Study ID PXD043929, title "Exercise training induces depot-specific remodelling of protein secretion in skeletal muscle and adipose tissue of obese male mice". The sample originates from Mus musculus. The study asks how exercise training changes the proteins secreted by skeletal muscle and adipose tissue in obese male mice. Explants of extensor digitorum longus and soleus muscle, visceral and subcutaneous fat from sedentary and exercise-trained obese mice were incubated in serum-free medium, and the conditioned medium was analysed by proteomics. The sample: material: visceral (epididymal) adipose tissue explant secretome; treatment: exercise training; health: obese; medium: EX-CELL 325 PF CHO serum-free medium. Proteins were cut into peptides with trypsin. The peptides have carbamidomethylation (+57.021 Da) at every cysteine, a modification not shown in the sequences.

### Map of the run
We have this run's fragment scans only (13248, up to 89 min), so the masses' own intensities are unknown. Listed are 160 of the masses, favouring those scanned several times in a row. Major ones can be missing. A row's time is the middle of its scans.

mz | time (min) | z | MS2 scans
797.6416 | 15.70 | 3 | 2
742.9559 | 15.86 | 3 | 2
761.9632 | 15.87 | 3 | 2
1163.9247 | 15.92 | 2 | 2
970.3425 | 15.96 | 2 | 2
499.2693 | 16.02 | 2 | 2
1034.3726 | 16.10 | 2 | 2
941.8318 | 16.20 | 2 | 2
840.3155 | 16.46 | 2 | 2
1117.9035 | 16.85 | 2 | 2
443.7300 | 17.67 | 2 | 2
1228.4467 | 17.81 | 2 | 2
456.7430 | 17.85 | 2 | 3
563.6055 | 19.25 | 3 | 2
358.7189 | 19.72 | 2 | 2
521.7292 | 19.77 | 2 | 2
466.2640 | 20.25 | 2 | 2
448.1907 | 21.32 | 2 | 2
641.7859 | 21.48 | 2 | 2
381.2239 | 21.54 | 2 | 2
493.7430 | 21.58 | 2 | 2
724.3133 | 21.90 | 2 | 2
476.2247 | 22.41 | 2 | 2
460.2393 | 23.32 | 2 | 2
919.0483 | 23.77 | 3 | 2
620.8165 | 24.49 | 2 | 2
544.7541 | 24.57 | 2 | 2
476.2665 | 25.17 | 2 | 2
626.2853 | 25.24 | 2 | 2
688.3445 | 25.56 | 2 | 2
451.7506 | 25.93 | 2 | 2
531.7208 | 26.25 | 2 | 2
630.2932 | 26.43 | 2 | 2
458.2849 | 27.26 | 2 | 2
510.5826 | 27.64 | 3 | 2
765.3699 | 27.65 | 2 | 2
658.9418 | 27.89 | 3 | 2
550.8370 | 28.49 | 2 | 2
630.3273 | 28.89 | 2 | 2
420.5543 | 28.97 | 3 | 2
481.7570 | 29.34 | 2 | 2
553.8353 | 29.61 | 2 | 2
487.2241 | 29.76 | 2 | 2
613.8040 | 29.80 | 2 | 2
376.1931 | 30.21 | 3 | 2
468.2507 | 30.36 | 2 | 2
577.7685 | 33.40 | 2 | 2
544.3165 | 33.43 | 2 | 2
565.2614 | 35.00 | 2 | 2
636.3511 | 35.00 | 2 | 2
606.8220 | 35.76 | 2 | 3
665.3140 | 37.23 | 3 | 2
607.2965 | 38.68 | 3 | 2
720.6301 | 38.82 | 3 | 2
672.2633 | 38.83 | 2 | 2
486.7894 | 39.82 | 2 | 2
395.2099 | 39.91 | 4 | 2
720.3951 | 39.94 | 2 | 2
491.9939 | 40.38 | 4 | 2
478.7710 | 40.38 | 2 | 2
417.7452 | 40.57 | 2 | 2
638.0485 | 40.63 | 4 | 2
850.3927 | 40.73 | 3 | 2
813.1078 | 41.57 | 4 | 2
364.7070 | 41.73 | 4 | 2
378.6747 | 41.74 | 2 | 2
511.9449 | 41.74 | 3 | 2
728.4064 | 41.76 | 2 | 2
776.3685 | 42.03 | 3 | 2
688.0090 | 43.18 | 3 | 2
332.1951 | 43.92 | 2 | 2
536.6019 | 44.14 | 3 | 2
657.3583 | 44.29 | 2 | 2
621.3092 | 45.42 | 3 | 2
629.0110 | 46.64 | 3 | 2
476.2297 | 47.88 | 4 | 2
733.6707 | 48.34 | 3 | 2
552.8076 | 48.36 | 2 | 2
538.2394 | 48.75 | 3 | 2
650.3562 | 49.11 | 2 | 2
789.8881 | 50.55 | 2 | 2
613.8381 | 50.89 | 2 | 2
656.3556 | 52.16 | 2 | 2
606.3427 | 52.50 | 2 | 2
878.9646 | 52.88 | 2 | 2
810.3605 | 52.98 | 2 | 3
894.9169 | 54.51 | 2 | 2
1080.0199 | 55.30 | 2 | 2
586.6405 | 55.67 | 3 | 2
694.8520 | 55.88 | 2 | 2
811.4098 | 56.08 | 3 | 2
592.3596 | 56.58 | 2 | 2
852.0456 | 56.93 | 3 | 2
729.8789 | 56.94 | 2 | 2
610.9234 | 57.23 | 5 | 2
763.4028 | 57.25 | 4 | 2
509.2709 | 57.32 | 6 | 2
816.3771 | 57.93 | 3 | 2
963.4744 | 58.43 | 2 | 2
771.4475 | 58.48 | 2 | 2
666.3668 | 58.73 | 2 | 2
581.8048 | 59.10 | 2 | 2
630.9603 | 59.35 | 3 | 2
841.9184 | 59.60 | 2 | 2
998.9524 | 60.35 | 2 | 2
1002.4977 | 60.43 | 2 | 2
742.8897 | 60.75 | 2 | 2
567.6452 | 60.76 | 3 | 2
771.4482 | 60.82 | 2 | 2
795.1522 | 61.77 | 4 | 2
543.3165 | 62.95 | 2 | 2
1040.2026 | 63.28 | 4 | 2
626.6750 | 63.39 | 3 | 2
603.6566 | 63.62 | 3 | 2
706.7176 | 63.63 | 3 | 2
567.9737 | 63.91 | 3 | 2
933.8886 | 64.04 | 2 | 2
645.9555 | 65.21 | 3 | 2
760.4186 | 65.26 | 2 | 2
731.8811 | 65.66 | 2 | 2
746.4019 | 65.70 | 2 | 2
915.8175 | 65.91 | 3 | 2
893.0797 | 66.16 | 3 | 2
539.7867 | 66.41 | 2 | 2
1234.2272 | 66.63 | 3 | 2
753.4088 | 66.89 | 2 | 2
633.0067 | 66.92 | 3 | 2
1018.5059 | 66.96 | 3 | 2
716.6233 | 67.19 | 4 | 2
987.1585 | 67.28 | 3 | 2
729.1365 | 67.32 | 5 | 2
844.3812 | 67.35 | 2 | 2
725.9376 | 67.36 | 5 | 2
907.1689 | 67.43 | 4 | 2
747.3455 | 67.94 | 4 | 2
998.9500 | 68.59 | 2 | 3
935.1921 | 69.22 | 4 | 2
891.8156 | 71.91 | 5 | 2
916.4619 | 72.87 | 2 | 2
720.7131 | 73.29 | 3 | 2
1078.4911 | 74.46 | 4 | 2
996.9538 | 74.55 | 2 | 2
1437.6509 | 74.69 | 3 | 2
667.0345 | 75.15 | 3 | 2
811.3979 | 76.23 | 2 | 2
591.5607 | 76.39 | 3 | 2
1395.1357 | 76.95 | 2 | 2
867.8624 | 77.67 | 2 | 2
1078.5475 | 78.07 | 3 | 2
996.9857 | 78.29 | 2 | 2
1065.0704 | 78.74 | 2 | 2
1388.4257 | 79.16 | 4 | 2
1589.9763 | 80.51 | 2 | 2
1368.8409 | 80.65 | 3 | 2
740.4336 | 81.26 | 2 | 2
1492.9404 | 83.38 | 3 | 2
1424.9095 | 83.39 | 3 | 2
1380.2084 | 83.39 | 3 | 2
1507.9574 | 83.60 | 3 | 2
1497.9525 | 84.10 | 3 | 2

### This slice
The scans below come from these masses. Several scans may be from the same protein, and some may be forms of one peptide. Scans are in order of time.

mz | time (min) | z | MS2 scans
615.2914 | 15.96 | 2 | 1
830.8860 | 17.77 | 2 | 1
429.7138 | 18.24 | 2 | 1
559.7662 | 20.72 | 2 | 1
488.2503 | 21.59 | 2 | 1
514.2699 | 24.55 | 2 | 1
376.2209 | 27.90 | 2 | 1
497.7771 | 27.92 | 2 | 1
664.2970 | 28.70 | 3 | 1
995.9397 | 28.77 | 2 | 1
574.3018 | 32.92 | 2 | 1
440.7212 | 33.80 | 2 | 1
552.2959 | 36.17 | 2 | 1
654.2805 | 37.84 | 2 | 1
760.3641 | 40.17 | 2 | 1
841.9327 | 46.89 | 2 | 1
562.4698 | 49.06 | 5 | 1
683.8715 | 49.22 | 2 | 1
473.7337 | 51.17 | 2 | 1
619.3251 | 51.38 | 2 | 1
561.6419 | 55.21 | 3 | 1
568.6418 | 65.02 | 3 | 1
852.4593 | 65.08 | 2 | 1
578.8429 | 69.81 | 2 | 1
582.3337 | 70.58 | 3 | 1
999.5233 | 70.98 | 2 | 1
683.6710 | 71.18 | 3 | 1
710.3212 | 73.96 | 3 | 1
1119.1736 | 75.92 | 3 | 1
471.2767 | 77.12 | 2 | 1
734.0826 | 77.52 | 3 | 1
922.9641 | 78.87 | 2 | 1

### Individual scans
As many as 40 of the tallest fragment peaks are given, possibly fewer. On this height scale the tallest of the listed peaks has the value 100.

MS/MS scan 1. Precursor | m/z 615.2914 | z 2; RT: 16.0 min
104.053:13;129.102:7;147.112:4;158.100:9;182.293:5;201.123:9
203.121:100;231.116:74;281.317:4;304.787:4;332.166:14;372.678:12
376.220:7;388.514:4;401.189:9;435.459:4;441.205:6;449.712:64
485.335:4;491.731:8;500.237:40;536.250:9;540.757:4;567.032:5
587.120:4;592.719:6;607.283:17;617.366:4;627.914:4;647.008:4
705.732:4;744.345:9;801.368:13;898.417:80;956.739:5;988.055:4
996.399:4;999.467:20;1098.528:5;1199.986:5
Annotated peaks: -
Hits: unassigned

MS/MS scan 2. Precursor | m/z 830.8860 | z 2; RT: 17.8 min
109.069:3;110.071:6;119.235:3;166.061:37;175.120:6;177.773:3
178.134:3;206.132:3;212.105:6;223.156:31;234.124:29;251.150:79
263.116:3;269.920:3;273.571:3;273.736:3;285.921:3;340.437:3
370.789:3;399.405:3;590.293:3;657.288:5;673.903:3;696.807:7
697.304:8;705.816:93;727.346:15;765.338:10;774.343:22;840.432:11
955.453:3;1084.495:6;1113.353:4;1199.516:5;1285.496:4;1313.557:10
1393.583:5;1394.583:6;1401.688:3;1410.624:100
Annotated peaks: 175.12 [y1 +R]; 590.29 [y5]; 727.35 [y6 +H]; 840.43 [y7 +I]; 955.45 [y8 +D]; 1084.50 [y9 +E]; 1199.52 [y10 +D]; 1313.56 [y11 +N]; 657.29 [y11++]; 1410.62 [y12 +P]; 705.82 [y12++]; 774.34 [y13++ +H]; 251.15 [b2 +LH]; 1393.58 [y12-NH3]; 696.81 [y12-H2O++]; 697.30 [y12-NH3++]; 765.34 [y13-H2O++]; 223.16 [a2]; 110.07 [imm H]; 1394.58 [y12-NH3 13C]
Hits:
* LHPNDEDIHTANER [99%]
Source protein: Argininosuccinate lyase (Asl, Q91YI0)

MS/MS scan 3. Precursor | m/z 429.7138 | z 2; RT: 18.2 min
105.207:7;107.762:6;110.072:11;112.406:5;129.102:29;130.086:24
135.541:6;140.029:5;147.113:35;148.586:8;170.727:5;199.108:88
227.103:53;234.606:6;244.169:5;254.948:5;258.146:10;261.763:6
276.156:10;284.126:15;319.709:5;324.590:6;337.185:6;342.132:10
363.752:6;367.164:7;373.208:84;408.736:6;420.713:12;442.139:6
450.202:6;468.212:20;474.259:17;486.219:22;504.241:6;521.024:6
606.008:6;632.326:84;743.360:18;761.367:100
Annotated peaks: 147.11 [y1 +K]; 276.16 [y2 +E]; 373.21 [y3 +P]; 474.26 [y4 +T]; 632.33 [y6 +GT]; 761.37 [y7 +E]; 227.10 [b2 +PE]; 284.13 [b3 +G]; 486.22 [b5 +TT]; 129.10 [y1-H2O]; 130.09 [y1-NH3]; 258.15 [y2-H2O]; 743.36 [y7-H2O]; 367.16 [b4-H2O]; 468.21 [b5-H2O]; 199.11 [a2]; 420.71 [p-H2O++]
Hits:
* PEGTTPEK [99%]
Source protein: Serotransferrin (Tf, Q921I1)

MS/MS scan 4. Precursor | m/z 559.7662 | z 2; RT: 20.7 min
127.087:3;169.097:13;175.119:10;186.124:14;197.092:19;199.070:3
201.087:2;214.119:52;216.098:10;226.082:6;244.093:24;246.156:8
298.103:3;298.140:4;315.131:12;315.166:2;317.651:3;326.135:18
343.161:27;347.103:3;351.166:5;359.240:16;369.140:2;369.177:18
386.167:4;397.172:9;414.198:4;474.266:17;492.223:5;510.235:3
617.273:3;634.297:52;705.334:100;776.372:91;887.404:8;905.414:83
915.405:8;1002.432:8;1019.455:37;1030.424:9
Annotated peaks: 175.12 [y1 +R]; 246.16 [y2 +A]; 359.24 [y3 +I]; 474.27 [y4 +D]; 634.30 [y5 +C]; 317.65 [y5++]; 705.33 [y6 +A]; 776.37 [y7 +A]; 905.41 [y8 +E]; 1019.46 [y9 +N]; 510.24 [y9++]; 214.12 [b2 +VN]; 343.16 [b3 +E]; 414.20 [b4 +A]; 617.27 [y5-NH3]; 887.40 [y8-H2O]; 1002.43 [y9-NH3]; 197.09 [b2-NH3]; 326.14 [b3-NH3]; 397.17 [b4-NH3]; 186.12 [a2]; 315.17 [a3]; 201.09 [int. EA]; 216.10 [int. NE-CO]; 226.08 [int. NE-H2O]; 244.09 [int. NE]; 315.13 [int. NEA]; 347.10 [int. ACD]; 386.17 [int. NEAA]
Hits:
* VNEAACDIAR [99%]
Source protein: Betaine--homocysteine S-methyltransferase 1 (Bhmt, O35490)

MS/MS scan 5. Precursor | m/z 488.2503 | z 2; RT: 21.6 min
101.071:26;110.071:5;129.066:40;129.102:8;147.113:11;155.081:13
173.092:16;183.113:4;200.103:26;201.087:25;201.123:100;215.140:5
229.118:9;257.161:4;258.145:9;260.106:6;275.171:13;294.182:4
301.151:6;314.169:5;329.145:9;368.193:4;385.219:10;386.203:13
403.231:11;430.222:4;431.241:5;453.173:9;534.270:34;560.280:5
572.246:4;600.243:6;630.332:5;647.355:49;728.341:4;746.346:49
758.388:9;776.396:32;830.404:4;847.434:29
Annotated peaks: 147.11 [y1 +K]; 275.17 [y2 +Q]; 403.23 [y3 +Q]; 534.27 [y4 +M]; 647.36 [y5 +L]; 776.40 [y6 +E]; 847.43 [y7 +A]; 129.07 [b2 +GA]; 200.10 [b3 +A]; 329.15 [b4 +E]; 129.10 [y1-H2O]; 257.16 [y2-H2O]; 258.15 [y2-NH3]; 385.22 [y3-H2O]; 386.20 [y3-NH3]; 630.33 [y5-NH3]; 758.39 [y6-H2O]; 830.40 [y7-NH3]; 101.07 [a2]; 301.15 [a4]; 173.09 [int. AE-CO]; 201.09 [int. AE]; 260.11 [int. MQ]; 314.17 [int. AEL]
Hits:
* GAAELMQQK [99%]
Source protein: Betaine--homocysteine S-methyltransferase 1 (Bhmt, O35490)

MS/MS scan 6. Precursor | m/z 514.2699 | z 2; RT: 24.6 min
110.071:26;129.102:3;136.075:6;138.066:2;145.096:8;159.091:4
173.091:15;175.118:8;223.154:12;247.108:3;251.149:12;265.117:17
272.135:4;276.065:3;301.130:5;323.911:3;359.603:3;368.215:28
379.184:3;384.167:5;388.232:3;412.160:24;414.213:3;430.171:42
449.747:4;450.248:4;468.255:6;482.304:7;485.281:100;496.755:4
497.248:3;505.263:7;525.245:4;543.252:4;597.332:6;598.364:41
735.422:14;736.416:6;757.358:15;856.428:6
Annotated peaks: 175.12 [y1 +R]; 388.23 [y3 +VN]; 485.28 [y4 +P]; 598.36 [y5 +L]; 735.42 [y6 +H]; 368.22 [y6++]; 449.75 [y7++ +Y]; 430.17 [b3 +EYH]; 543.25 [b4 +L]; 468.26 [y4-NH3]; 412.16 [b3-H2O]; 525.25 [b4-H2O]; 265.12 [a2]; 505.26 [p-H2O++]; 223.15 [int. HL-CO]; 251.15 [int. HL]; 301.13 [int. YH]; 414.21 [int. YHL]; 110.07 [imm H]; 136.08 [imm Y]; 450.25 [y7++ 13C]
Hits:
* EYHLPVNR [99%]
Source protein: Galactose mutarotase (Galm, Q8K157)
Likely co-fragmented peptide: TAVCDIPPR (2+), giving 173.09 [b2]; 482.30 [y4]; 597.33 [y5]; 757.36 [y6]; 856.43 [y7]

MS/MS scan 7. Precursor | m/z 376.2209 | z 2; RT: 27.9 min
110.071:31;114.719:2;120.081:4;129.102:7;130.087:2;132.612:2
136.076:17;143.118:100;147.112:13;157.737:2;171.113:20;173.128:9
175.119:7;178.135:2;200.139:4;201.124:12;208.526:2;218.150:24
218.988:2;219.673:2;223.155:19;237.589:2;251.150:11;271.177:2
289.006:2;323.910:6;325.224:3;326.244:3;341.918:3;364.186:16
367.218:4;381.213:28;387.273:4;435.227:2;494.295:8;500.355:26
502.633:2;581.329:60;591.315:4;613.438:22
Annotated peaks: 147.11 [y1 +K]; 218.15 [y2 +A]; 381.21 [y3 +Y]; 494.30 [y4 +L]; 581.33 [y5 +S]; 171.11 [b2 +GL]; 129.10 [y1-H2O]; 130.09 [y1-NH3]; 200.14 [y2-H2O]; 201.12 [y2-NH3]; 364.19 [y3-NH3]; 143.12 [a2]; 367.22 [p-H2O++]; 435.23 [int. SLYA]; 136.08 [imm Y]
Hits:
* GLSLYAK [95%]
Source protein: Alpha-1-acid glycoprotein 1 (Orm1, Q60590)

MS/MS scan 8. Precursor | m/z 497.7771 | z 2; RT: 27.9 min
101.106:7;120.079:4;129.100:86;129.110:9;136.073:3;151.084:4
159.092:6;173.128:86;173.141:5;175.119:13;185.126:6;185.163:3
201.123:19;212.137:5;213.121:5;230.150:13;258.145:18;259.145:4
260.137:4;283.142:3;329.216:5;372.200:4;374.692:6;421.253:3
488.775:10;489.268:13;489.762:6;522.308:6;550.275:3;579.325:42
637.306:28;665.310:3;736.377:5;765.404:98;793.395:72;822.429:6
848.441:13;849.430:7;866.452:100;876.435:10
Annotated peaks: 175.12 [y1 +R]; 421.25 [y3 +VF]; 522.31 [y4 +T]; 579.33 [y5 +G]; 765.40 [y6 +W]; 866.45 [y7 +T]; 230.15 [b2 +KT]; 374.69 [y6-NH3++]; 848.44 [y7-H2O]; 849.43 [y7-NH3]; 212.14 [b2-H2O]; 213.12 [b2-NH3]; 101.11 [a1]; 488.78 [p-H2O++]; 489.27 [p-NH3++]; 173.13 [int. TV-CO]; 201.12 [int. TV]; 258.15 [int. GTV]; 120.08 [imm F]; 159.09 [imm W]
Hits:
* KTWGTVFR [99%]
Source protein: Phenylalanine-4-hydroxylase (Pah, P16331)

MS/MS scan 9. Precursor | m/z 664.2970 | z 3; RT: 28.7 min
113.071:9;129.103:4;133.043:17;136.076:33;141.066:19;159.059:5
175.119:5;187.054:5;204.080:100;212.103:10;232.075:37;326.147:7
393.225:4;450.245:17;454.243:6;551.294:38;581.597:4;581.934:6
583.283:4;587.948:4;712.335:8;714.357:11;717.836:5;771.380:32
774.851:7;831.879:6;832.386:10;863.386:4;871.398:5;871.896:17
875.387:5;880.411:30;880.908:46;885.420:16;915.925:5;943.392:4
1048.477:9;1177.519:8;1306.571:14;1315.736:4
Annotated peaks: 175.12 [y1 +R]; 393.23 [y3 +AF]; 450.25 [y4 +G]; 551.29 [y5 +T]; 714.36 [y6 +Y]; 771.38 [y7 +G]; 885.42 [y8 +N]; 1048.48 [y9 +Y]; 1177.52 [y10 +E]; 1306.57 [y11 +E]; 717.84 [y12++ +K]; 774.85 [y13++ +N]; 831.88 [y14++ +N]; 880.41 [y15++ +P]; 915.93 [y16++ +A]; 232.08 [b2 +CA]; 943.39 [b8]; 871.40 [y15-H2O++]; 871.90 [y15-NH3++]; 133.04 [a1]; 204.08 [a2]; 212.10 [int. PN]; 326.15 [int. PNN]; 454.24 [int. PNNK]; 583.28 [int. PNNKE]; 136.08 [imm Y]; 832.39 [y14++ 13C]; 880.91 [y15++ 13C]
Hits:
* CAPNNKEEYNGYTGAFR [99%]
Source protein: Serotransferrin (Tf, Q921I1)

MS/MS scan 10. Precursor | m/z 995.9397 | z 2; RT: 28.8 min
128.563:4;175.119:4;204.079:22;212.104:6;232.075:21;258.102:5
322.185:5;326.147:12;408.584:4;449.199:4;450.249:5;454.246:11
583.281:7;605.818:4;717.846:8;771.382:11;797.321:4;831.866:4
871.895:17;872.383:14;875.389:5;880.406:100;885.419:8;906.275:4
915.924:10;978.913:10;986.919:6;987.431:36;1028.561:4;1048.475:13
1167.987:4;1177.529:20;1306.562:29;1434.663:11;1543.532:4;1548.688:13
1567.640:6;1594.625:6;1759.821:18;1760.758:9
Same neutral mass as scan 9, at another charge and at about the same time. The peaks in common include that scan's y8, y9, y10, y11, y12++, y14++, y15++ and y16++.
Annotated peaks: 175.12 [y1 +R]; 322.19 [y2 +F]; 450.25 [y4 +GA]; 771.38 [y7 +GYT]; 885.42 [y8 +N]; 1048.48 [y9 +Y]; 1177.53 [y10 +E]; 1306.56 [y11 +E]; 1434.66 [y12 +K]; 717.85 [y12++]; 1548.69 [y13 +N]; 831.87 [y14++ +N]; 1759.82 [y15 +P]; 880.41 [y15++]; 915.92 [y16++ +A]; 232.08 [b2 +CA]; 871.90 [y15-NH3++]; 797.32 [b7-NH3]; 204.08 [a2]; 986.92 [p-H2O++]; 987.43 [p-NH3++]; 212.10 [int. PN]; 326.15 [int. PNN]; 583.28 [int. PNNKE]
Hits:
* CAPNNKEEYNGYTGAFR [99%]
Source protein: Serotransferrin (Tf, Q921I1)

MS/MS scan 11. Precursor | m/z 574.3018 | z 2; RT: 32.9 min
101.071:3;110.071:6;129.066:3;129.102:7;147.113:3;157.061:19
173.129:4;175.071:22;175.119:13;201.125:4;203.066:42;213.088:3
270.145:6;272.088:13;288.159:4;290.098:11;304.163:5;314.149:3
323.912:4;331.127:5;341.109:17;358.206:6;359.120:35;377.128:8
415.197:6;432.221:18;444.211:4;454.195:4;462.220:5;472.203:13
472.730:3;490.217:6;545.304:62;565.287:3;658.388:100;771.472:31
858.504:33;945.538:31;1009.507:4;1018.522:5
Annotated peaks: 175.12 [y1 +R]; 304.16 [y2 +E]; 432.22 [y3 +Q]; 545.30 [y4 +L]; 658.39 [y5 +I]; 771.47 [y6 +I]; 858.50 [y7 +S]; 945.54 [y8 +S]; 203.07 [b2 +SD]; 290.10 [b3 +S]; 377.13 [b4 +S]; 490.22 [b5 +I]; 415.20 [y3-NH3]; 272.09 [b3-H2O]; 359.12 [b4-H2O]; 472.20 [b5-H2O]; 175.07 [a2]; 462.22 [a5]; 173.13 [int. SI-CO]; 201.13 [int. SI]; 101.07 [imm Q]
Hits:
* SDSSIILQER [99%]
Source protein: Microsomal triglyceride transfer protein large subunit (Mttp, O08601)

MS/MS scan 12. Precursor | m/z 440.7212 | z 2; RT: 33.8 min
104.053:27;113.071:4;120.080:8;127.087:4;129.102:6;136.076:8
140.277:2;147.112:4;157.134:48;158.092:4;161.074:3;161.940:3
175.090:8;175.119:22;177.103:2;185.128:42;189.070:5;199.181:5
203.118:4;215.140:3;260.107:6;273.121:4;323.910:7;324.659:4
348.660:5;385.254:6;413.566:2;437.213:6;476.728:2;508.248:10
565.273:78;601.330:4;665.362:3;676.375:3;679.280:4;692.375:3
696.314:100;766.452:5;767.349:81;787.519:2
Annotated peaks: 175.12 [y1 +R]; 437.21 [y3 +FD]; 508.25 [y4 +A]; 565.27 [y5 +G]; 696.31 [y6 +M]; 348.66 [y6++]; 767.35 [y7 +A]; 185.13 [b2 +IA]; 158.09 [y1-NH3]; 273.12 [y2-NH3]; 679.28 [y6-NH3]; 157.13 [a2]; 161.07 [int. MG-CO]; 189.07 [int. MG]; 260.11 [int. AMG]; 104.05 [imm M]; 120.08 [imm F]
Hits:
* IAMGAFDR [99%]
Source protein: Medium-chain specific acyl-CoA dehydrogenase, mitochondrial (Acadm, P45952)

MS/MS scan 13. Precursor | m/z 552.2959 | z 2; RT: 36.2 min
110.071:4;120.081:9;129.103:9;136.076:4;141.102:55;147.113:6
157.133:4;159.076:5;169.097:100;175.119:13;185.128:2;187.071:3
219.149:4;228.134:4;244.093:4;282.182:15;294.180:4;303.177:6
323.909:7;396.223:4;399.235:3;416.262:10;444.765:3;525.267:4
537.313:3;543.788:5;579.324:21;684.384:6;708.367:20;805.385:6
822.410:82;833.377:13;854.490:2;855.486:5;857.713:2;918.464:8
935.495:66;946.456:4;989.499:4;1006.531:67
Annotated peaks: 175.12 [y1 +R]; 303.18 [y2 +Q]; 416.26 [y3 +L]; 579.32 [y4 +Y]; 708.37 [y5 +E]; 822.41 [y6 +N]; 935.50 [y7 +I]; 1006.53 [y8 +A]; 169.10 [b2 +PA]; 282.18 [b3 +I]; 396.22 [b4 +N]; 525.27 [b5 +E]; 399.24 [y3-NH3]; 805.39 [y6-NH3]; 918.46 [y7-NH3]; 989.50 [y8-NH3]; 141.10 [a2]; 543.79 [p-NH3++]; 157.13 [int. AI-CO]; 185.13 [int. AI]; 228.13 [int. IN]; 244.09 [int. NE]; 136.08 [imm Y]
Hits:
* PAINEYLQR [99%]
Source protein: Fructose-1,6-bisphosphatase 1 (Fbp1, Q9QXD6)

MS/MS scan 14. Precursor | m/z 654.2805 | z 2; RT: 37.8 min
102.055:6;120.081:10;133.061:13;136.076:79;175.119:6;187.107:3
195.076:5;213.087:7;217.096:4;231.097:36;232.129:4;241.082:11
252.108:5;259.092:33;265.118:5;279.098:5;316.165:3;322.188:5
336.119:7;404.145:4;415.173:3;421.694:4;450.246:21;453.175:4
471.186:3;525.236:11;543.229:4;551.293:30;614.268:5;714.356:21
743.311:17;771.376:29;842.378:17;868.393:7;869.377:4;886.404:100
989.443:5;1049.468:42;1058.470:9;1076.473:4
Compared with scan 10, the neutral mass is about 683.32 Da lighter. Shared peaks include scan 10's y1, y2, y4 and y7.
Annotated peaks: 175.12 [y1 +R]; 322.19 [y2 +F]; 450.25 [y4 +GA]; 551.29 [y5 +T]; 714.36 [y6 +Y]; 771.38 [y7 +G]; 886.40 [y8 +N[Deamidated]]; 1049.47 [y9 +Y]; 525.24 [y9++]; 259.09 [b2 +EE]; 868.39 [y8-H2O]; 869.38 [y8-NH3]; 241.08 [b2-H2O]; 404.15 [b3-H2O]; 102.06 [a1]; 231.10 [a2]; 265.12 [int. YT]; 279.10 [int. YN[Deamidated]]; 336.12 [int. YN[Deamidated]G]; 120.08 [imm F]; 136.08 [imm Y]
Hits:
* EEYN[Deamidated]GYTGAFR [99%]
Source protein: Serotransferrin (Tf, Q921I1)

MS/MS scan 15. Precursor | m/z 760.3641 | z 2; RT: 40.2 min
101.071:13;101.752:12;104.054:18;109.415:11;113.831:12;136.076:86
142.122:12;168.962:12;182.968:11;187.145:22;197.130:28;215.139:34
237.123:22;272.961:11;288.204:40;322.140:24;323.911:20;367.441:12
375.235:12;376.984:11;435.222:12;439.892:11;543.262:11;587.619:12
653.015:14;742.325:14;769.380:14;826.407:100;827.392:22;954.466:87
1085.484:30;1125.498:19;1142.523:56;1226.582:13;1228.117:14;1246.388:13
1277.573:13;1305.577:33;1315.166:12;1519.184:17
Annotated peaks: 288.20 [y2 +LR]; 375.24 [y3 +S]; 769.38 [y7]; 826.41 [y8 +G]; 954.47 [y9 +Q]; 543.26 [y10++ +M]; 1142.52 [y11 +G]; 1305.58 [y12 +Y]; 215.14 [b2 +IT]; 435.22 [b4 +YG]; 1125.50 [y11-NH3]; 197.13 [b2-H2O]; 187.15 [a2]; 322.14 [int. TYG]; 101.07 [imm Q]; 104.05 [imm M]; 136.08 [imm Y]
Hits:
* ITYGMQGSSGYSLR [99%]
Source protein: Plasma kallikrein (Klkb1, P26262)

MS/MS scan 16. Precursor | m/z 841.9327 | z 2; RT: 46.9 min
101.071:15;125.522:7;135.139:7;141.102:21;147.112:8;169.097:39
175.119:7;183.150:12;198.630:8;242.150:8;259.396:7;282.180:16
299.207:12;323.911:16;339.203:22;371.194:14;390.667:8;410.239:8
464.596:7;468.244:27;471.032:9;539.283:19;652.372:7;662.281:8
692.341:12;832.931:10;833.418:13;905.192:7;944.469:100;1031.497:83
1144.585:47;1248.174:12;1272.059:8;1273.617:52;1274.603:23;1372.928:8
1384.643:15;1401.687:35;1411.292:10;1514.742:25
Annotated peaks: 175.12 [y1 +R]; 944.47 [y8]; 1031.50 [y9 +S]; 1144.59 [y10 +L]; 1273.62 [y11 +E]; 1401.69 [y12 +Q]; 169.10 [b2 +AP]; 282.18 [b3 +L]; 410.24 [b4 +Q]; 539.28 [b5 +E]; 652.37 [b6 +L]; 1384.64 [y12-NH3]; 692.34 [y12-H2O++]; 141.10 [a2]; 832.93 [p-H2O++]; 833.42 [p-NH3++]; 242.15 [int. LQ]; 339.20 [int. PLQ]; 371.19 [int. LQE]; 468.24 [int. PLQE]; 101.07 [imm Q]
Hits:
* APLQELSPTEEEALR [99%]
Source protein: 4-hydroxy-2-oxoglutarate aldolase, mitochondrial (Hoga1, Q9DCU9)

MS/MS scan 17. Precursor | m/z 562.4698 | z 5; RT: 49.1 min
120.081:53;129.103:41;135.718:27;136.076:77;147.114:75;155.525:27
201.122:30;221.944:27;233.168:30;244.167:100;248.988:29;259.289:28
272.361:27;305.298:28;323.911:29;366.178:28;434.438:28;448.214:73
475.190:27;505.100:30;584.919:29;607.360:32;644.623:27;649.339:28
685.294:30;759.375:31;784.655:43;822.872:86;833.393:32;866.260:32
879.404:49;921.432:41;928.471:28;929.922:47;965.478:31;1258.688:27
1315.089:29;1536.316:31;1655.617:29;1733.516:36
Annotated peaks: -
Hits: no confident match

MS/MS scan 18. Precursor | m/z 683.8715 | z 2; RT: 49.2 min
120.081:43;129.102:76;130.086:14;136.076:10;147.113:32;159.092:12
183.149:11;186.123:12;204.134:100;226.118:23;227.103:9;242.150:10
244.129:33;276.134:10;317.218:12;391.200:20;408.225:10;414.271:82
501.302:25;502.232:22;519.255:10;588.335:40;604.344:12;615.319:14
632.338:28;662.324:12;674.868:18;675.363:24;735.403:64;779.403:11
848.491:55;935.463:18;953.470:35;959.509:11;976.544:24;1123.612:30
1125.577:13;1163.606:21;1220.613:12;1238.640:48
Annotated peaks: 147.11 [y1 +K]; 204.13 [y2 +G]; 317.22 [y3 +L]; 414.27 [y4 +P]; 501.30 [y5 +S]; 588.34 [y6 +S]; 735.40 [y7 +F]; 848.49 [y8 +L]; 976.54 [y9 +Q]; 1123.61 [y10 +F]; 1238.64 [y11 +D]; 244.13 [b2 +KD]; 391.20 [b3 +F]; 519.26 [b4 +Q]; 632.34 [b5 +L]; 779.40 [b6 +F]; 953.47 [b8 +SS]; 1163.61 [b10 +PL]; 129.10 [y1-H2O]; 130.09 [y1-NH3]; 186.12 [y2-H2O]; 959.51 [y9-NH3]; 226.12 [b2-H2O]; 227.10 [b2-NH3]; 502.23 [b4-NH3]; 615.32 [b5-NH3]; 935.46 [b8-H2O]; 604.34 [a5]; 674.87 [p-H2O++]; 675.36 [p-NH3++]; 242.15 [int. QL]; 276.13 [int. FQ]; 120.08 [imm F]
Hits:
* KDFQLFSSPLGK [99%]
Source protein: Serotransferrin (Tf, Q921I1)

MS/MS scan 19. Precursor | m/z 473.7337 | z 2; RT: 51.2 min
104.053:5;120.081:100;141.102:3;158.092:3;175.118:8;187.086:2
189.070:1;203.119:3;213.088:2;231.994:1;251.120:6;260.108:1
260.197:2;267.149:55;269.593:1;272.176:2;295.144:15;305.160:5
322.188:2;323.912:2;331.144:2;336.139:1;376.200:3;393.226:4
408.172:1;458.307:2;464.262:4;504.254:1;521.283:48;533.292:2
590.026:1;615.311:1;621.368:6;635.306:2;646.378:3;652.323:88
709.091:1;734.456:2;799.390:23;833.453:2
Annotated peaks: 175.12 [y1 +R]; 322.19 [y2 +F]; 393.23 [y3 +A]; 464.26 [y4 +A]; 521.28 [y5 +G]; 652.32 [y6 +M]; 799.39 [y7 +F]; 295.14 [b2 +FF]; 158.09 [y1-NH3]; 305.16 [y2-NH3]; 376.20 [y3-NH3]; 504.25 [y5-NH3]; 408.17 [b3-H2O]; 267.15 [a2]; 189.07 [int. MG]; 260.11 [int. MGA]; 331.14 [int. MGAA]; 336.14 [int. FMG]; 104.05 [imm M]; 120.08 [imm F]
Hits:
* FFMGAAFR [99%]
Source protein: Alpha-1-acid glycoprotein 1 (Orm1, Q60590)

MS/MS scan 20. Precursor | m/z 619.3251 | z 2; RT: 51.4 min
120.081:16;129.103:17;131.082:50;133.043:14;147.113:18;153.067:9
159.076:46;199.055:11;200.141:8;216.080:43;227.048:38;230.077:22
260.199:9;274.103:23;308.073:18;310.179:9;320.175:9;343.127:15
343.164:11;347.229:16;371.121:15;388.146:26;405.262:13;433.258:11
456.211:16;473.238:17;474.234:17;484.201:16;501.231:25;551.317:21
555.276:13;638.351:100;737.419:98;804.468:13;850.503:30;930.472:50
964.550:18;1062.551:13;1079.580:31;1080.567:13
Annotated peaks: 147.11 [y1 +K]; 260.20 [y2 +L]; 347.23 [y3 +S]; 551.32 [y5 +GF]; 638.35 [y6 +S]; 737.42 [y7 +V]; 850.50 [y8 +L]; 964.55 [y9 +N]; 1079.58 [y10 +D]; 159.08 [b2 +SA]; 274.10 [b3 +D]; 388.15 [b4 +N]; 501.23 [b5 +L]; 129.10 [y1-H2O]; 1062.55 [y10-NH3]; 371.12 [b4-NH3]; 484.20 [b5-NH3]; 131.08 [a2]; 473.24 [a5]; 230.08 [int. DN]; 343.16 [int. DNL]; 120.08 [imm F]
Hits:
* SADNLVSGFSLK [99%]
Source protein: Plasma kallikrein (Klkb1, P26262)

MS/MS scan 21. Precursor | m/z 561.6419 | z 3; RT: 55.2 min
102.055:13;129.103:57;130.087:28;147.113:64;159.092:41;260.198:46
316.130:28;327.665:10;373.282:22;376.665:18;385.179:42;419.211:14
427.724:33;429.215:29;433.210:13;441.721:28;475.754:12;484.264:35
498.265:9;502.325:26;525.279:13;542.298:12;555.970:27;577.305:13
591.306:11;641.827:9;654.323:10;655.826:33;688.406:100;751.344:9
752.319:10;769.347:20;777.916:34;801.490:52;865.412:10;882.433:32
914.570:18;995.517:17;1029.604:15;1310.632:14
Annotated peaks: 147.11 [y1 +K]; 260.20 [y2 +L]; 373.28 [y3 +I]; 502.33 [y4 +E]; 688.41 [y5 +W]; 801.49 [y6 +I]; 914.57 [y7 +L]; 1029.60 [y8 +D]; 777.92 [y13++]; 525.28 [b5]; 654.32 [b6 +E]; 327.67 [b6++]; 769.35 [b7 +D]; 385.18 [b7++]; 882.43 [b8 +L]; 441.72 [b8++]; 995.52 [b9 +I]; 498.27 [b9++]; 591.31 [b10++ +W]; 1310.63 [b11 +E]; 655.83 [b11++]; 129.10 [y1-H2O]; 130.09 [y1-NH3]; 751.34 [b7-H2O]; 752.32 [b7-NH3]; 376.67 [b7-NH3++]; 865.41 [b8-NH3]; 433.21 [b8-NH3++]; 555.97 [p-NH3+++]; 316.13 [int. WE]; 429.22 [int. IWE]; 542.30 [int. LIWE]; 102.06 [imm E]; 159.09 [imm W]
Hits:
* KN[Ammonia-loss]NGKEDLIWEILK [35%]
* KNN[Ammonia-loss]GKEDLIWEILK [35%]
* other [30%]
The fragments leave the site open.
Source protein: Serotransferrin (Tf, Q921I1), if the peptide is right

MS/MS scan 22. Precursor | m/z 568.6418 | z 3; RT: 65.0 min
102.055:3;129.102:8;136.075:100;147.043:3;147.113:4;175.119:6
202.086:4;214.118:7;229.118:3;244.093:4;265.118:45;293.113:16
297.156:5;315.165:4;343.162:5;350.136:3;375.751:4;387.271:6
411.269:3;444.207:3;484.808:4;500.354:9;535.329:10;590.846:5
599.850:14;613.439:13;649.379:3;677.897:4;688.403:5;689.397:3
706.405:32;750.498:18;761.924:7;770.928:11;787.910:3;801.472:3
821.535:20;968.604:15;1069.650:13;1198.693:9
Annotated peaks: 175.12 [y1 +R]; 387.27 [y3 +VL]; 500.35 [y4 +I]; 613.44 [y5 +L]; 750.50 [y6 +H]; 375.75 [y6++]; 821.54 [y7 +A]; 411.27 [y7++]; 968.60 [y8 +F]; 484.81 [y8++]; 1069.65 [y9 +T]; 535.33 [y9++]; 1198.69 [y10 +E]; 599.85 [y10++]; 649.38 [y11++ +V]; 677.90 [y12++ +G]; 706.41 [y13++ +G]; 770.93 [y14++ +E]; 293.11 [b2 +YE]; 350.14 [b3 +G]; 590.85 [y10-H2O++]; 761.92 [y14-H2O++]; 265.12 [a2]; 214.12 [int. GGV]; 229.12 [int. VE]; 244.09 [int. EGG]; 343.16 [int. EGGV]; 102.06 [imm E]; 136.08 [imm Y]
Hits:
* YEGGVETFAHLIVLR [99%]
Source protein: Alpha-1-acid glycoprotein 1 (Orm1, Q60590)

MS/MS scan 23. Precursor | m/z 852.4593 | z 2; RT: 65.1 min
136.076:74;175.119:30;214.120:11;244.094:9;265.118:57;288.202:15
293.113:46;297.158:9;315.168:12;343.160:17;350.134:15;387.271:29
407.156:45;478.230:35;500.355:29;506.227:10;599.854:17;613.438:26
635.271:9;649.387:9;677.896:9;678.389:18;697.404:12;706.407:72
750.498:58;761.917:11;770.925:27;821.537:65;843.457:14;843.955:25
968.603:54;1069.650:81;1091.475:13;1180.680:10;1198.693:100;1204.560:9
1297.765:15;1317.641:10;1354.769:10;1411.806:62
The same neutral mass as scan 22, in a different charge state and at about the same time. Shared peaks include that scan's y8, y9, y10, y10++, y11++, y12++, y13++ and y14++.
Annotated peaks: 175.12 [y1 +R]; 288.20 [y2 +L]; 387.27 [y3 +V]; 500.36 [y4 +I]; 613.44 [y5 +L]; 750.50 [y6 +H]; 821.54 [y7 +A]; 968.60 [y8 +F]; 1069.65 [y9 +T]; 1198.69 [y10 +E]; 599.85 [y10++]; 1297.77 [y11 +V]; 649.39 [y11++]; 1354.77 [y12 +G]; 677.90 [y12++]; 1411.81 [y13 +G]; 706.41 [y13++]; 770.93 [y14++ +E]; 293.11 [b2 +YE]; 350.13 [b3 +G]; 407.16 [b4 +G]; 506.23 [b5 +V]; 635.27 [b6 +E]; 1091.48 [b10]; 1204.56 [b11 +L]; 1317.64 [b12 +I]; 1180.68 [y10-H2O]; 697.40 [y13-H2O++]; 761.92 [y14-H2O++]; 265.12 [a2]; 478.23 [a5]; 843.46 [p-H2O++]; 843.96 [p-NH3++]; 214.12 [int. GGV]; 244.09 [int. EGG]; 343.16 [int. EGGV]; 136.08 [imm Y]
Hits:
* YEGGVETFAHLIVLR [99%]
Source protein: Alpha-1-acid glycoprotein 1 (Orm1, Q60590)

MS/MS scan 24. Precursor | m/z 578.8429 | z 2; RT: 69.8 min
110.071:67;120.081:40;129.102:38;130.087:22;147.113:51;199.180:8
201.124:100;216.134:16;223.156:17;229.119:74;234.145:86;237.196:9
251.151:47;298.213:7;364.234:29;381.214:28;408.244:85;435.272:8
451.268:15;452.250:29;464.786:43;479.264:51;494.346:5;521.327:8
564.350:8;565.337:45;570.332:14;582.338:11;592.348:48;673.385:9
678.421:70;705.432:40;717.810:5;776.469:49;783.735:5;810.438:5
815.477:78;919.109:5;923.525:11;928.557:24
Annotated peaks: 147.11 [y1 +K]; 234.15 [y2 +S]; 381.21 [y3 +F]; 452.25 [y4 +A]; 565.34 [y5 +L]; 678.42 [y6 +L]; 815.48 [y7 +H]; 408.24 [y7++]; 928.56 [y8 +L]; 464.79 [y8++]; 521.33 [y9++ +L]; 229.12 [b2 +DL]; 479.26 [b4 +LH]; 592.35 [b5 +L]; 705.43 [b6 +L]; 776.47 [b7 +A]; 129.10 [y1-H2O]; 130.09 [y1-NH3]; 216.13 [y2-H2O]; 201.12 [a2]; 451.27 [a4]; 564.35 [a5]; 570.33 [p-NH3++]; 223.16 [int. LH-CO]; 251.15 [int. LH]; 298.21 [int. LLA]; 364.23 [int. LLH]; 435.27 [int. HLLA]; 110.07 [imm H]; 120.08 [imm F]
Hits:
* DLLHLLAFSK [90%]
Source protein: Leptin (Lep, P41160)

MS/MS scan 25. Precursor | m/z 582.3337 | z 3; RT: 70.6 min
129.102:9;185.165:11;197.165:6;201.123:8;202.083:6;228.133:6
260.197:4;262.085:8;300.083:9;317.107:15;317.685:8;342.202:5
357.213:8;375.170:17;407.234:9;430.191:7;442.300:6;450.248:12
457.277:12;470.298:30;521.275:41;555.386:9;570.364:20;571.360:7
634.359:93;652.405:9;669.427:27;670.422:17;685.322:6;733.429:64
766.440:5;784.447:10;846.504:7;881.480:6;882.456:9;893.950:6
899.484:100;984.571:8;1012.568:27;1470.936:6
Annotated peaks: 260.20 [y2 +LK]; 407.23 [y3 +M[Oxidation]]; 521.28 [y4 +N]; 634.36 [y5 +I]; 317.69 [y5++]; 733.43 [y6 +V]; 846.50 [y7 +L]; 357.21 [b3 +KLD]; 470.30 [b4 +I]; 670.42 [b6 +LS]; 899.48 [b8 +ND]; 450.25 [b8++]; 1012.57 [b9 +L]; 129.10 [y1-H2O]; 457.28 [y4-CH4SO]; 570.36 [y5-CH4SO]; 669.43 [y6-CH4SO]; 652.41 [b6-H2O]; 766.44 [b7-H2O]; 881.48 [b8-H2O]; 882.46 [b8-NH3]; 442.30 [a4]; 984.57 [a9]; 201.12 [int. LS]; 202.08 [int. SN]; 228.13 [int. IN]; 262.09 [int. NM[Oxidation]]; 317.11 [int. SND]; 342.20 [int. LDI]; 375.17 [int. INM[Oxidation]]; 430.19 [int. LSND]
Hits:
* KLDILSNDLVINM[Oxidation]LK [99%]
Source protein: Fructose-1,6-bisphosphatase 1 (Fbp1, Q9QXD6)

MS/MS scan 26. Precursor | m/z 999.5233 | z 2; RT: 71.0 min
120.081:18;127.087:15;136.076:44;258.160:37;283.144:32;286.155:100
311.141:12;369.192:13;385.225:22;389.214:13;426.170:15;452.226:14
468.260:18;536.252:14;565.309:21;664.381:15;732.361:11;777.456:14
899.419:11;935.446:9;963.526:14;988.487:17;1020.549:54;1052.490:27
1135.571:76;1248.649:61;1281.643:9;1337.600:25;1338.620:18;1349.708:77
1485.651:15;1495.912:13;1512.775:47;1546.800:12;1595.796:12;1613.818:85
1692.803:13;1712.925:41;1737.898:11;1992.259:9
Annotated peaks: 452.23 [y3 +NYR]; 565.31 [y4 +I]; 664.38 [y5 +V]; 777.46 [y6 +L]; 963.53 [y8 +GE]; 1020.55 [y9 +G]; 1135.57 [y10 +D]; 1248.65 [y11 +L]; 1349.71 [y12 +T]; 1512.78 [y13 +Y]; 1613.82 [y14 +T]; 286.16 [b2 +VW]; 385.23 [b3 +V]; 1546.80 [b14]; 1595.80 [y14-H2O]; 468.26 [b4-H2O]; 732.36 [b6-H2O]; 258.16 [a2]; 136.08 [imm Y]
Hits:
* VWVTYTLDGGELVINYR [99%]
Source protein: Galactose mutarotase (Galm, Q8K157)

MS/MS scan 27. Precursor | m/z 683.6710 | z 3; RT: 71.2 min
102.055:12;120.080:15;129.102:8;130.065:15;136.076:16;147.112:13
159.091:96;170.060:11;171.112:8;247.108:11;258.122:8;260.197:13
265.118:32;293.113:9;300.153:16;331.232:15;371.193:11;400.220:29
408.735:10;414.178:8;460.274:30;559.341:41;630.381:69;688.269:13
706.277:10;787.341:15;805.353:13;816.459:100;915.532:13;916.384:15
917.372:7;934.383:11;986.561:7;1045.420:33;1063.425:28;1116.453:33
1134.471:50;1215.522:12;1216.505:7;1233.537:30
Annotated peaks: 147.11 [y1 +K]; 260.20 [y2 +L]; 331.23 [y3 +A]; 460.27 [y4 +E]; 559.34 [y5 +V]; 630.38 [y6 +A]; 816.46 [y7 +W]; 408.74 [y7++]; 915.53 [y8 +V]; 986.56 [y9 +A]; 293.11 [b2 +EY]; 706.28 [b5 +FEH]; 805.35 [b6 +V]; 934.38 [b7 +E]; 1063.43 [b8 +E]; 1134.47 [b9 +A]; 1233.54 [b10 +V]; 129.10 [y1-H2O]; 400.22 [y7-NH3++]; 688.27 [b5-H2O]; 787.34 [b6-H2O]; 916.38 [b7-H2O]; 1045.42 [b8-H2O]; 1116.45 [b9-H2O]; 1215.52 [b10-H2O]; 102.06 [a1]; 265.12 [a2]; 171.11 [int. AV]; 258.12 [int. WA]; 300.15 [int. EAV]; 371.19 [int. AVEA]; 414.18 [int. FEH]; 120.08 [imm F]; 136.08 [imm Y]; 159.09 [imm W]
Hits:
* EYFEHVEEAVWAVEALK [99%]
Source protein: Betaine--homocysteine S-methyltransferase 1 (Bhmt, O35490)

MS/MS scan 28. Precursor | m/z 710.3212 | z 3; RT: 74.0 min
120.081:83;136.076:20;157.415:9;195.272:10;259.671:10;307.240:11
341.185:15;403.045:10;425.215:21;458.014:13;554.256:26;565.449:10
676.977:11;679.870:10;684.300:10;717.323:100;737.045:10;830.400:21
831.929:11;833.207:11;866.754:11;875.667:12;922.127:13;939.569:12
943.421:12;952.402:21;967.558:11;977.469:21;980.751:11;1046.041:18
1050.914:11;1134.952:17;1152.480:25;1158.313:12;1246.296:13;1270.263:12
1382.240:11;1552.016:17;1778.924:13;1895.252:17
Annotated peaks: 425.22 [y3 +YSR]; 554.26 [y4 +E]; 717.32 [y5 +Y]; 830.40 [y6 +I]; 977.47 [y7 +F]; 952.40 [b8]; 1152.48 [b10 +AE]; 120.08 [imm F]; 136.08 [imm Y]
Hits:
* DSDPDKFFAEFIYEYSR [90%]
Source protein: Afamin (Afm, O89020)

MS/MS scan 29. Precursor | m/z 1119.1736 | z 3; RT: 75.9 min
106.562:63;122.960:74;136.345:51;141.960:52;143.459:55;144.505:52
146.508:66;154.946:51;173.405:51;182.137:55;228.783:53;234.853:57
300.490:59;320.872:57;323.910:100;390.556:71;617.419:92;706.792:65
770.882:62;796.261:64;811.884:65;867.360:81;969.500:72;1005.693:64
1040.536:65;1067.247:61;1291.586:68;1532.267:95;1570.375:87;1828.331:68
Annotated peaks: -
Hits: none found

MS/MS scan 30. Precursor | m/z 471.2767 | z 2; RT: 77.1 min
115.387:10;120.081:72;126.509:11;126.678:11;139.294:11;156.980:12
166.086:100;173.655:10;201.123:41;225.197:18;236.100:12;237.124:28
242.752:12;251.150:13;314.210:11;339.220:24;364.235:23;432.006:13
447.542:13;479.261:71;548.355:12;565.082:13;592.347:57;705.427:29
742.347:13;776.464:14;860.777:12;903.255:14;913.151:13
Against scan 24, the neutral mass is about 215.13 Da lighter. Recurring here: scan 24's b4, b5, b6 and b7. Shifted by that mass: scan 24's y3 to 166.09 (y1 here), y4 to 237.12 (y2 here).
Annotated peaks: 166.09 [y1 +F]; 237.12 [y2 +A]; 479.26 [b4]; 592.35 [b5 +L]; 705.43 [b6 +L]; 776.46 [b7 +A]; 201.12 [a2]; 314.21 [a3]; 251.15 [int. LH]; 364.24 [int. LLH]; 120.08 [imm F]
Hits:
* DLLHLLAF [95%]
Source protein: Leptin (Lep, P41160)

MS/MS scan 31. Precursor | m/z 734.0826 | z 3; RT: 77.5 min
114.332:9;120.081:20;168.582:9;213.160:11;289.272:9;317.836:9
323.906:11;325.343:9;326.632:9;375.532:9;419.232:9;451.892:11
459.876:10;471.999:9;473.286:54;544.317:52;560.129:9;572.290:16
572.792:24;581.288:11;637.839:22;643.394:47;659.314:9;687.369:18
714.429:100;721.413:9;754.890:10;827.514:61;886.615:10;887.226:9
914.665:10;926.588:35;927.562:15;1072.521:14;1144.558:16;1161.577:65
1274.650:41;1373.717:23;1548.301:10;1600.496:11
Annotated peaks: 473.29 [y4]; 544.32 [y5 +A]; 643.39 [y6 +V]; 714.43 [y7 +A]; 827.51 [y8 +L]; 926.59 [y9 +V]; 1161.58 [b10]; 581.29 [b10++]; 1274.65 [b11 +I]; 637.84 [b11++]; 1373.72 [b12 +V]; 687.37 [b12++]; 1072.52 [b9-H2O]; 1144.56 [b10-NH3]; 572.29 [b10-H2O++]; 213.16 [int. IV]; 419.23 [int. FSAI]; 120.08 [imm F]
Hits:
* KLDELQEFSAIVLAVAGLQR [90%]
Source protein: Porphobilinogen deaminase (Hmbs, P22907)

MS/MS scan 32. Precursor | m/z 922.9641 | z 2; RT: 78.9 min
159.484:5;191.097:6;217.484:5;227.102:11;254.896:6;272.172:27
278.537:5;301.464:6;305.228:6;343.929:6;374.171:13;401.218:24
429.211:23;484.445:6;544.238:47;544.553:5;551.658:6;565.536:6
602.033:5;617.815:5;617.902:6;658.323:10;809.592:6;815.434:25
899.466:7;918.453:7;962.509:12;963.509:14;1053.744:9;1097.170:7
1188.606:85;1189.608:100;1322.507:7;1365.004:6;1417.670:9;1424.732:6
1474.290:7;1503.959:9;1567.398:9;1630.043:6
Annotated peaks: 272.17 [y2 +PR]; 401.22 [y3 +E]; 815.43 [y7]; 962.51 [y8 +F]; 1188.61 [y10 +PE]; 429.21 [b4]; 544.24 [b5 +D]; 227.10 [int. PE]; 374.17 [int. PEF]; 963.51 [y8 13C]; 1189.61 [y10 13C]
Hits:
* [Gln->pyro-Glu]-QGFIDLPEFPFGLEPR [90%]
Source protein: Betaine--homocysteine S-methyltransferase 1 (Bhmt, O35490)

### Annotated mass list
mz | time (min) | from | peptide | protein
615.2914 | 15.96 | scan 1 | unlabelled | -
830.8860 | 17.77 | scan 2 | LHPNDEDIHTANER | Asl
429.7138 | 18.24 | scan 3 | PEGTTPEK | Tf
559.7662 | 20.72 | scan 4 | VNEAACDIAR | Bhmt
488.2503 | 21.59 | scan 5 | GAAELMQQK | Bhmt
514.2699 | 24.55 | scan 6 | EYHLPVNR | Galm
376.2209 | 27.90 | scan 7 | GLSLYAK | Orm1
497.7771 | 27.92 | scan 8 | KTWGTVFR | Pah
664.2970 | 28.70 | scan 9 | CAPNNKEEYNGYTGAFR | Tf
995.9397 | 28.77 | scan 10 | CAPNNKEEYNGYTGAFR | Tf
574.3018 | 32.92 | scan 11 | SDSSIILQER | Mttp
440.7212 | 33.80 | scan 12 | IAMGAFDR | Acadm
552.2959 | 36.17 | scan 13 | PAINEYLQR | Fbp1
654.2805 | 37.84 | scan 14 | EEYN[Deamidated]GYTGAFR | Tf
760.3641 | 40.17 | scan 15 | ITYGMQGSSGYSLR | Klkb1
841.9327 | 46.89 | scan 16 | APLQELSPTEEEALR | Hoga1
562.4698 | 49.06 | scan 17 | unlabelled | -
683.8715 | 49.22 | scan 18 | KDFQLFSSPLGK | Tf
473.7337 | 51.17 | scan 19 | FFMGAAFR | Orm1
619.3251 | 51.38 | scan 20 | SADNLVSGFSLK | Klkb1
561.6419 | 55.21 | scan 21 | KN[Ammonia-loss]NGKEDLIWEILK (only a guess) | Tf, if the peptide is right
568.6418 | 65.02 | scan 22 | YEGGVETFAHLIVLR | Orm1
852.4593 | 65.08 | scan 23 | YEGGVETFAHLIVLR | Orm1
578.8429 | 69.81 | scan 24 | DLLHLLAFSK | Lep
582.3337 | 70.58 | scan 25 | KLDILSNDLVINM[Oxidation]LK | Fbp1
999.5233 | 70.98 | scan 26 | VWVTYTLDGGELVINYR | Galm
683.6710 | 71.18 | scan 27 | EYFEHVEEAVWAVEALK | Bhmt
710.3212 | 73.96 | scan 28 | DSDPDKFFAEFIYEYSR | Afm
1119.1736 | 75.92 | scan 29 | unlabelled | -
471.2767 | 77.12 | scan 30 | DLLHLLAF | Lep
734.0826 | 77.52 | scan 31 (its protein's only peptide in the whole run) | KLDELQEFSAIVLAVAGLQR | Hmbs (rests on one peptide)
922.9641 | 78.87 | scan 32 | [Gln->pyro-Glu]-QGFIDLPEFPFGLEPR | Bhmt

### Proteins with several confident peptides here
- Scans 3, 9, 10, 14 and 18: 4 peptides of Serotransferrin (Tf, Q921I1). These scans cover residues 299-310, 526-542 and 660-667 of its 697 residues. Scan 21 may belong here too.
- Scans 4, 5, 27 and 32: 4 peptides of Betaine--homocysteine S-methyltransferase 1 (Bhmt, O35490). These scans cover residues 99-108, 159-175, 259-274 and 378-386 of its 407 residues.
- Scans 6 and 26: 2 peptides of Galactose mutarotase (Galm, Q8K157). These scans cover residues 94-101 and 146-162 of its 342 residues.
- Scans 7, 19, 22 and 23: 3 peptides of Alpha-1-acid glycoprotein 1 (Orm1, Q60590). These scans cover residues 45-52, 110-124 and 142-148 of its 207 residues.
- Scans 13 and 25: 2 peptides of Fructose-1,6-bisphosphatase 1 (Fbp1, Q9QXD6). These scans cover residues 73-87 and 222-230 of its 338 residues.
- Scans 15 and 20: 2 peptides of Plasma kallikrein (Klkb1, P26262). These scans cover residues 181-192 and 360-373 of its 638 residues.
- Scans 24 and 30: 2 peptides of Leptin (Lep, P41160). These scans cover residues 106-115 of its 167 residues.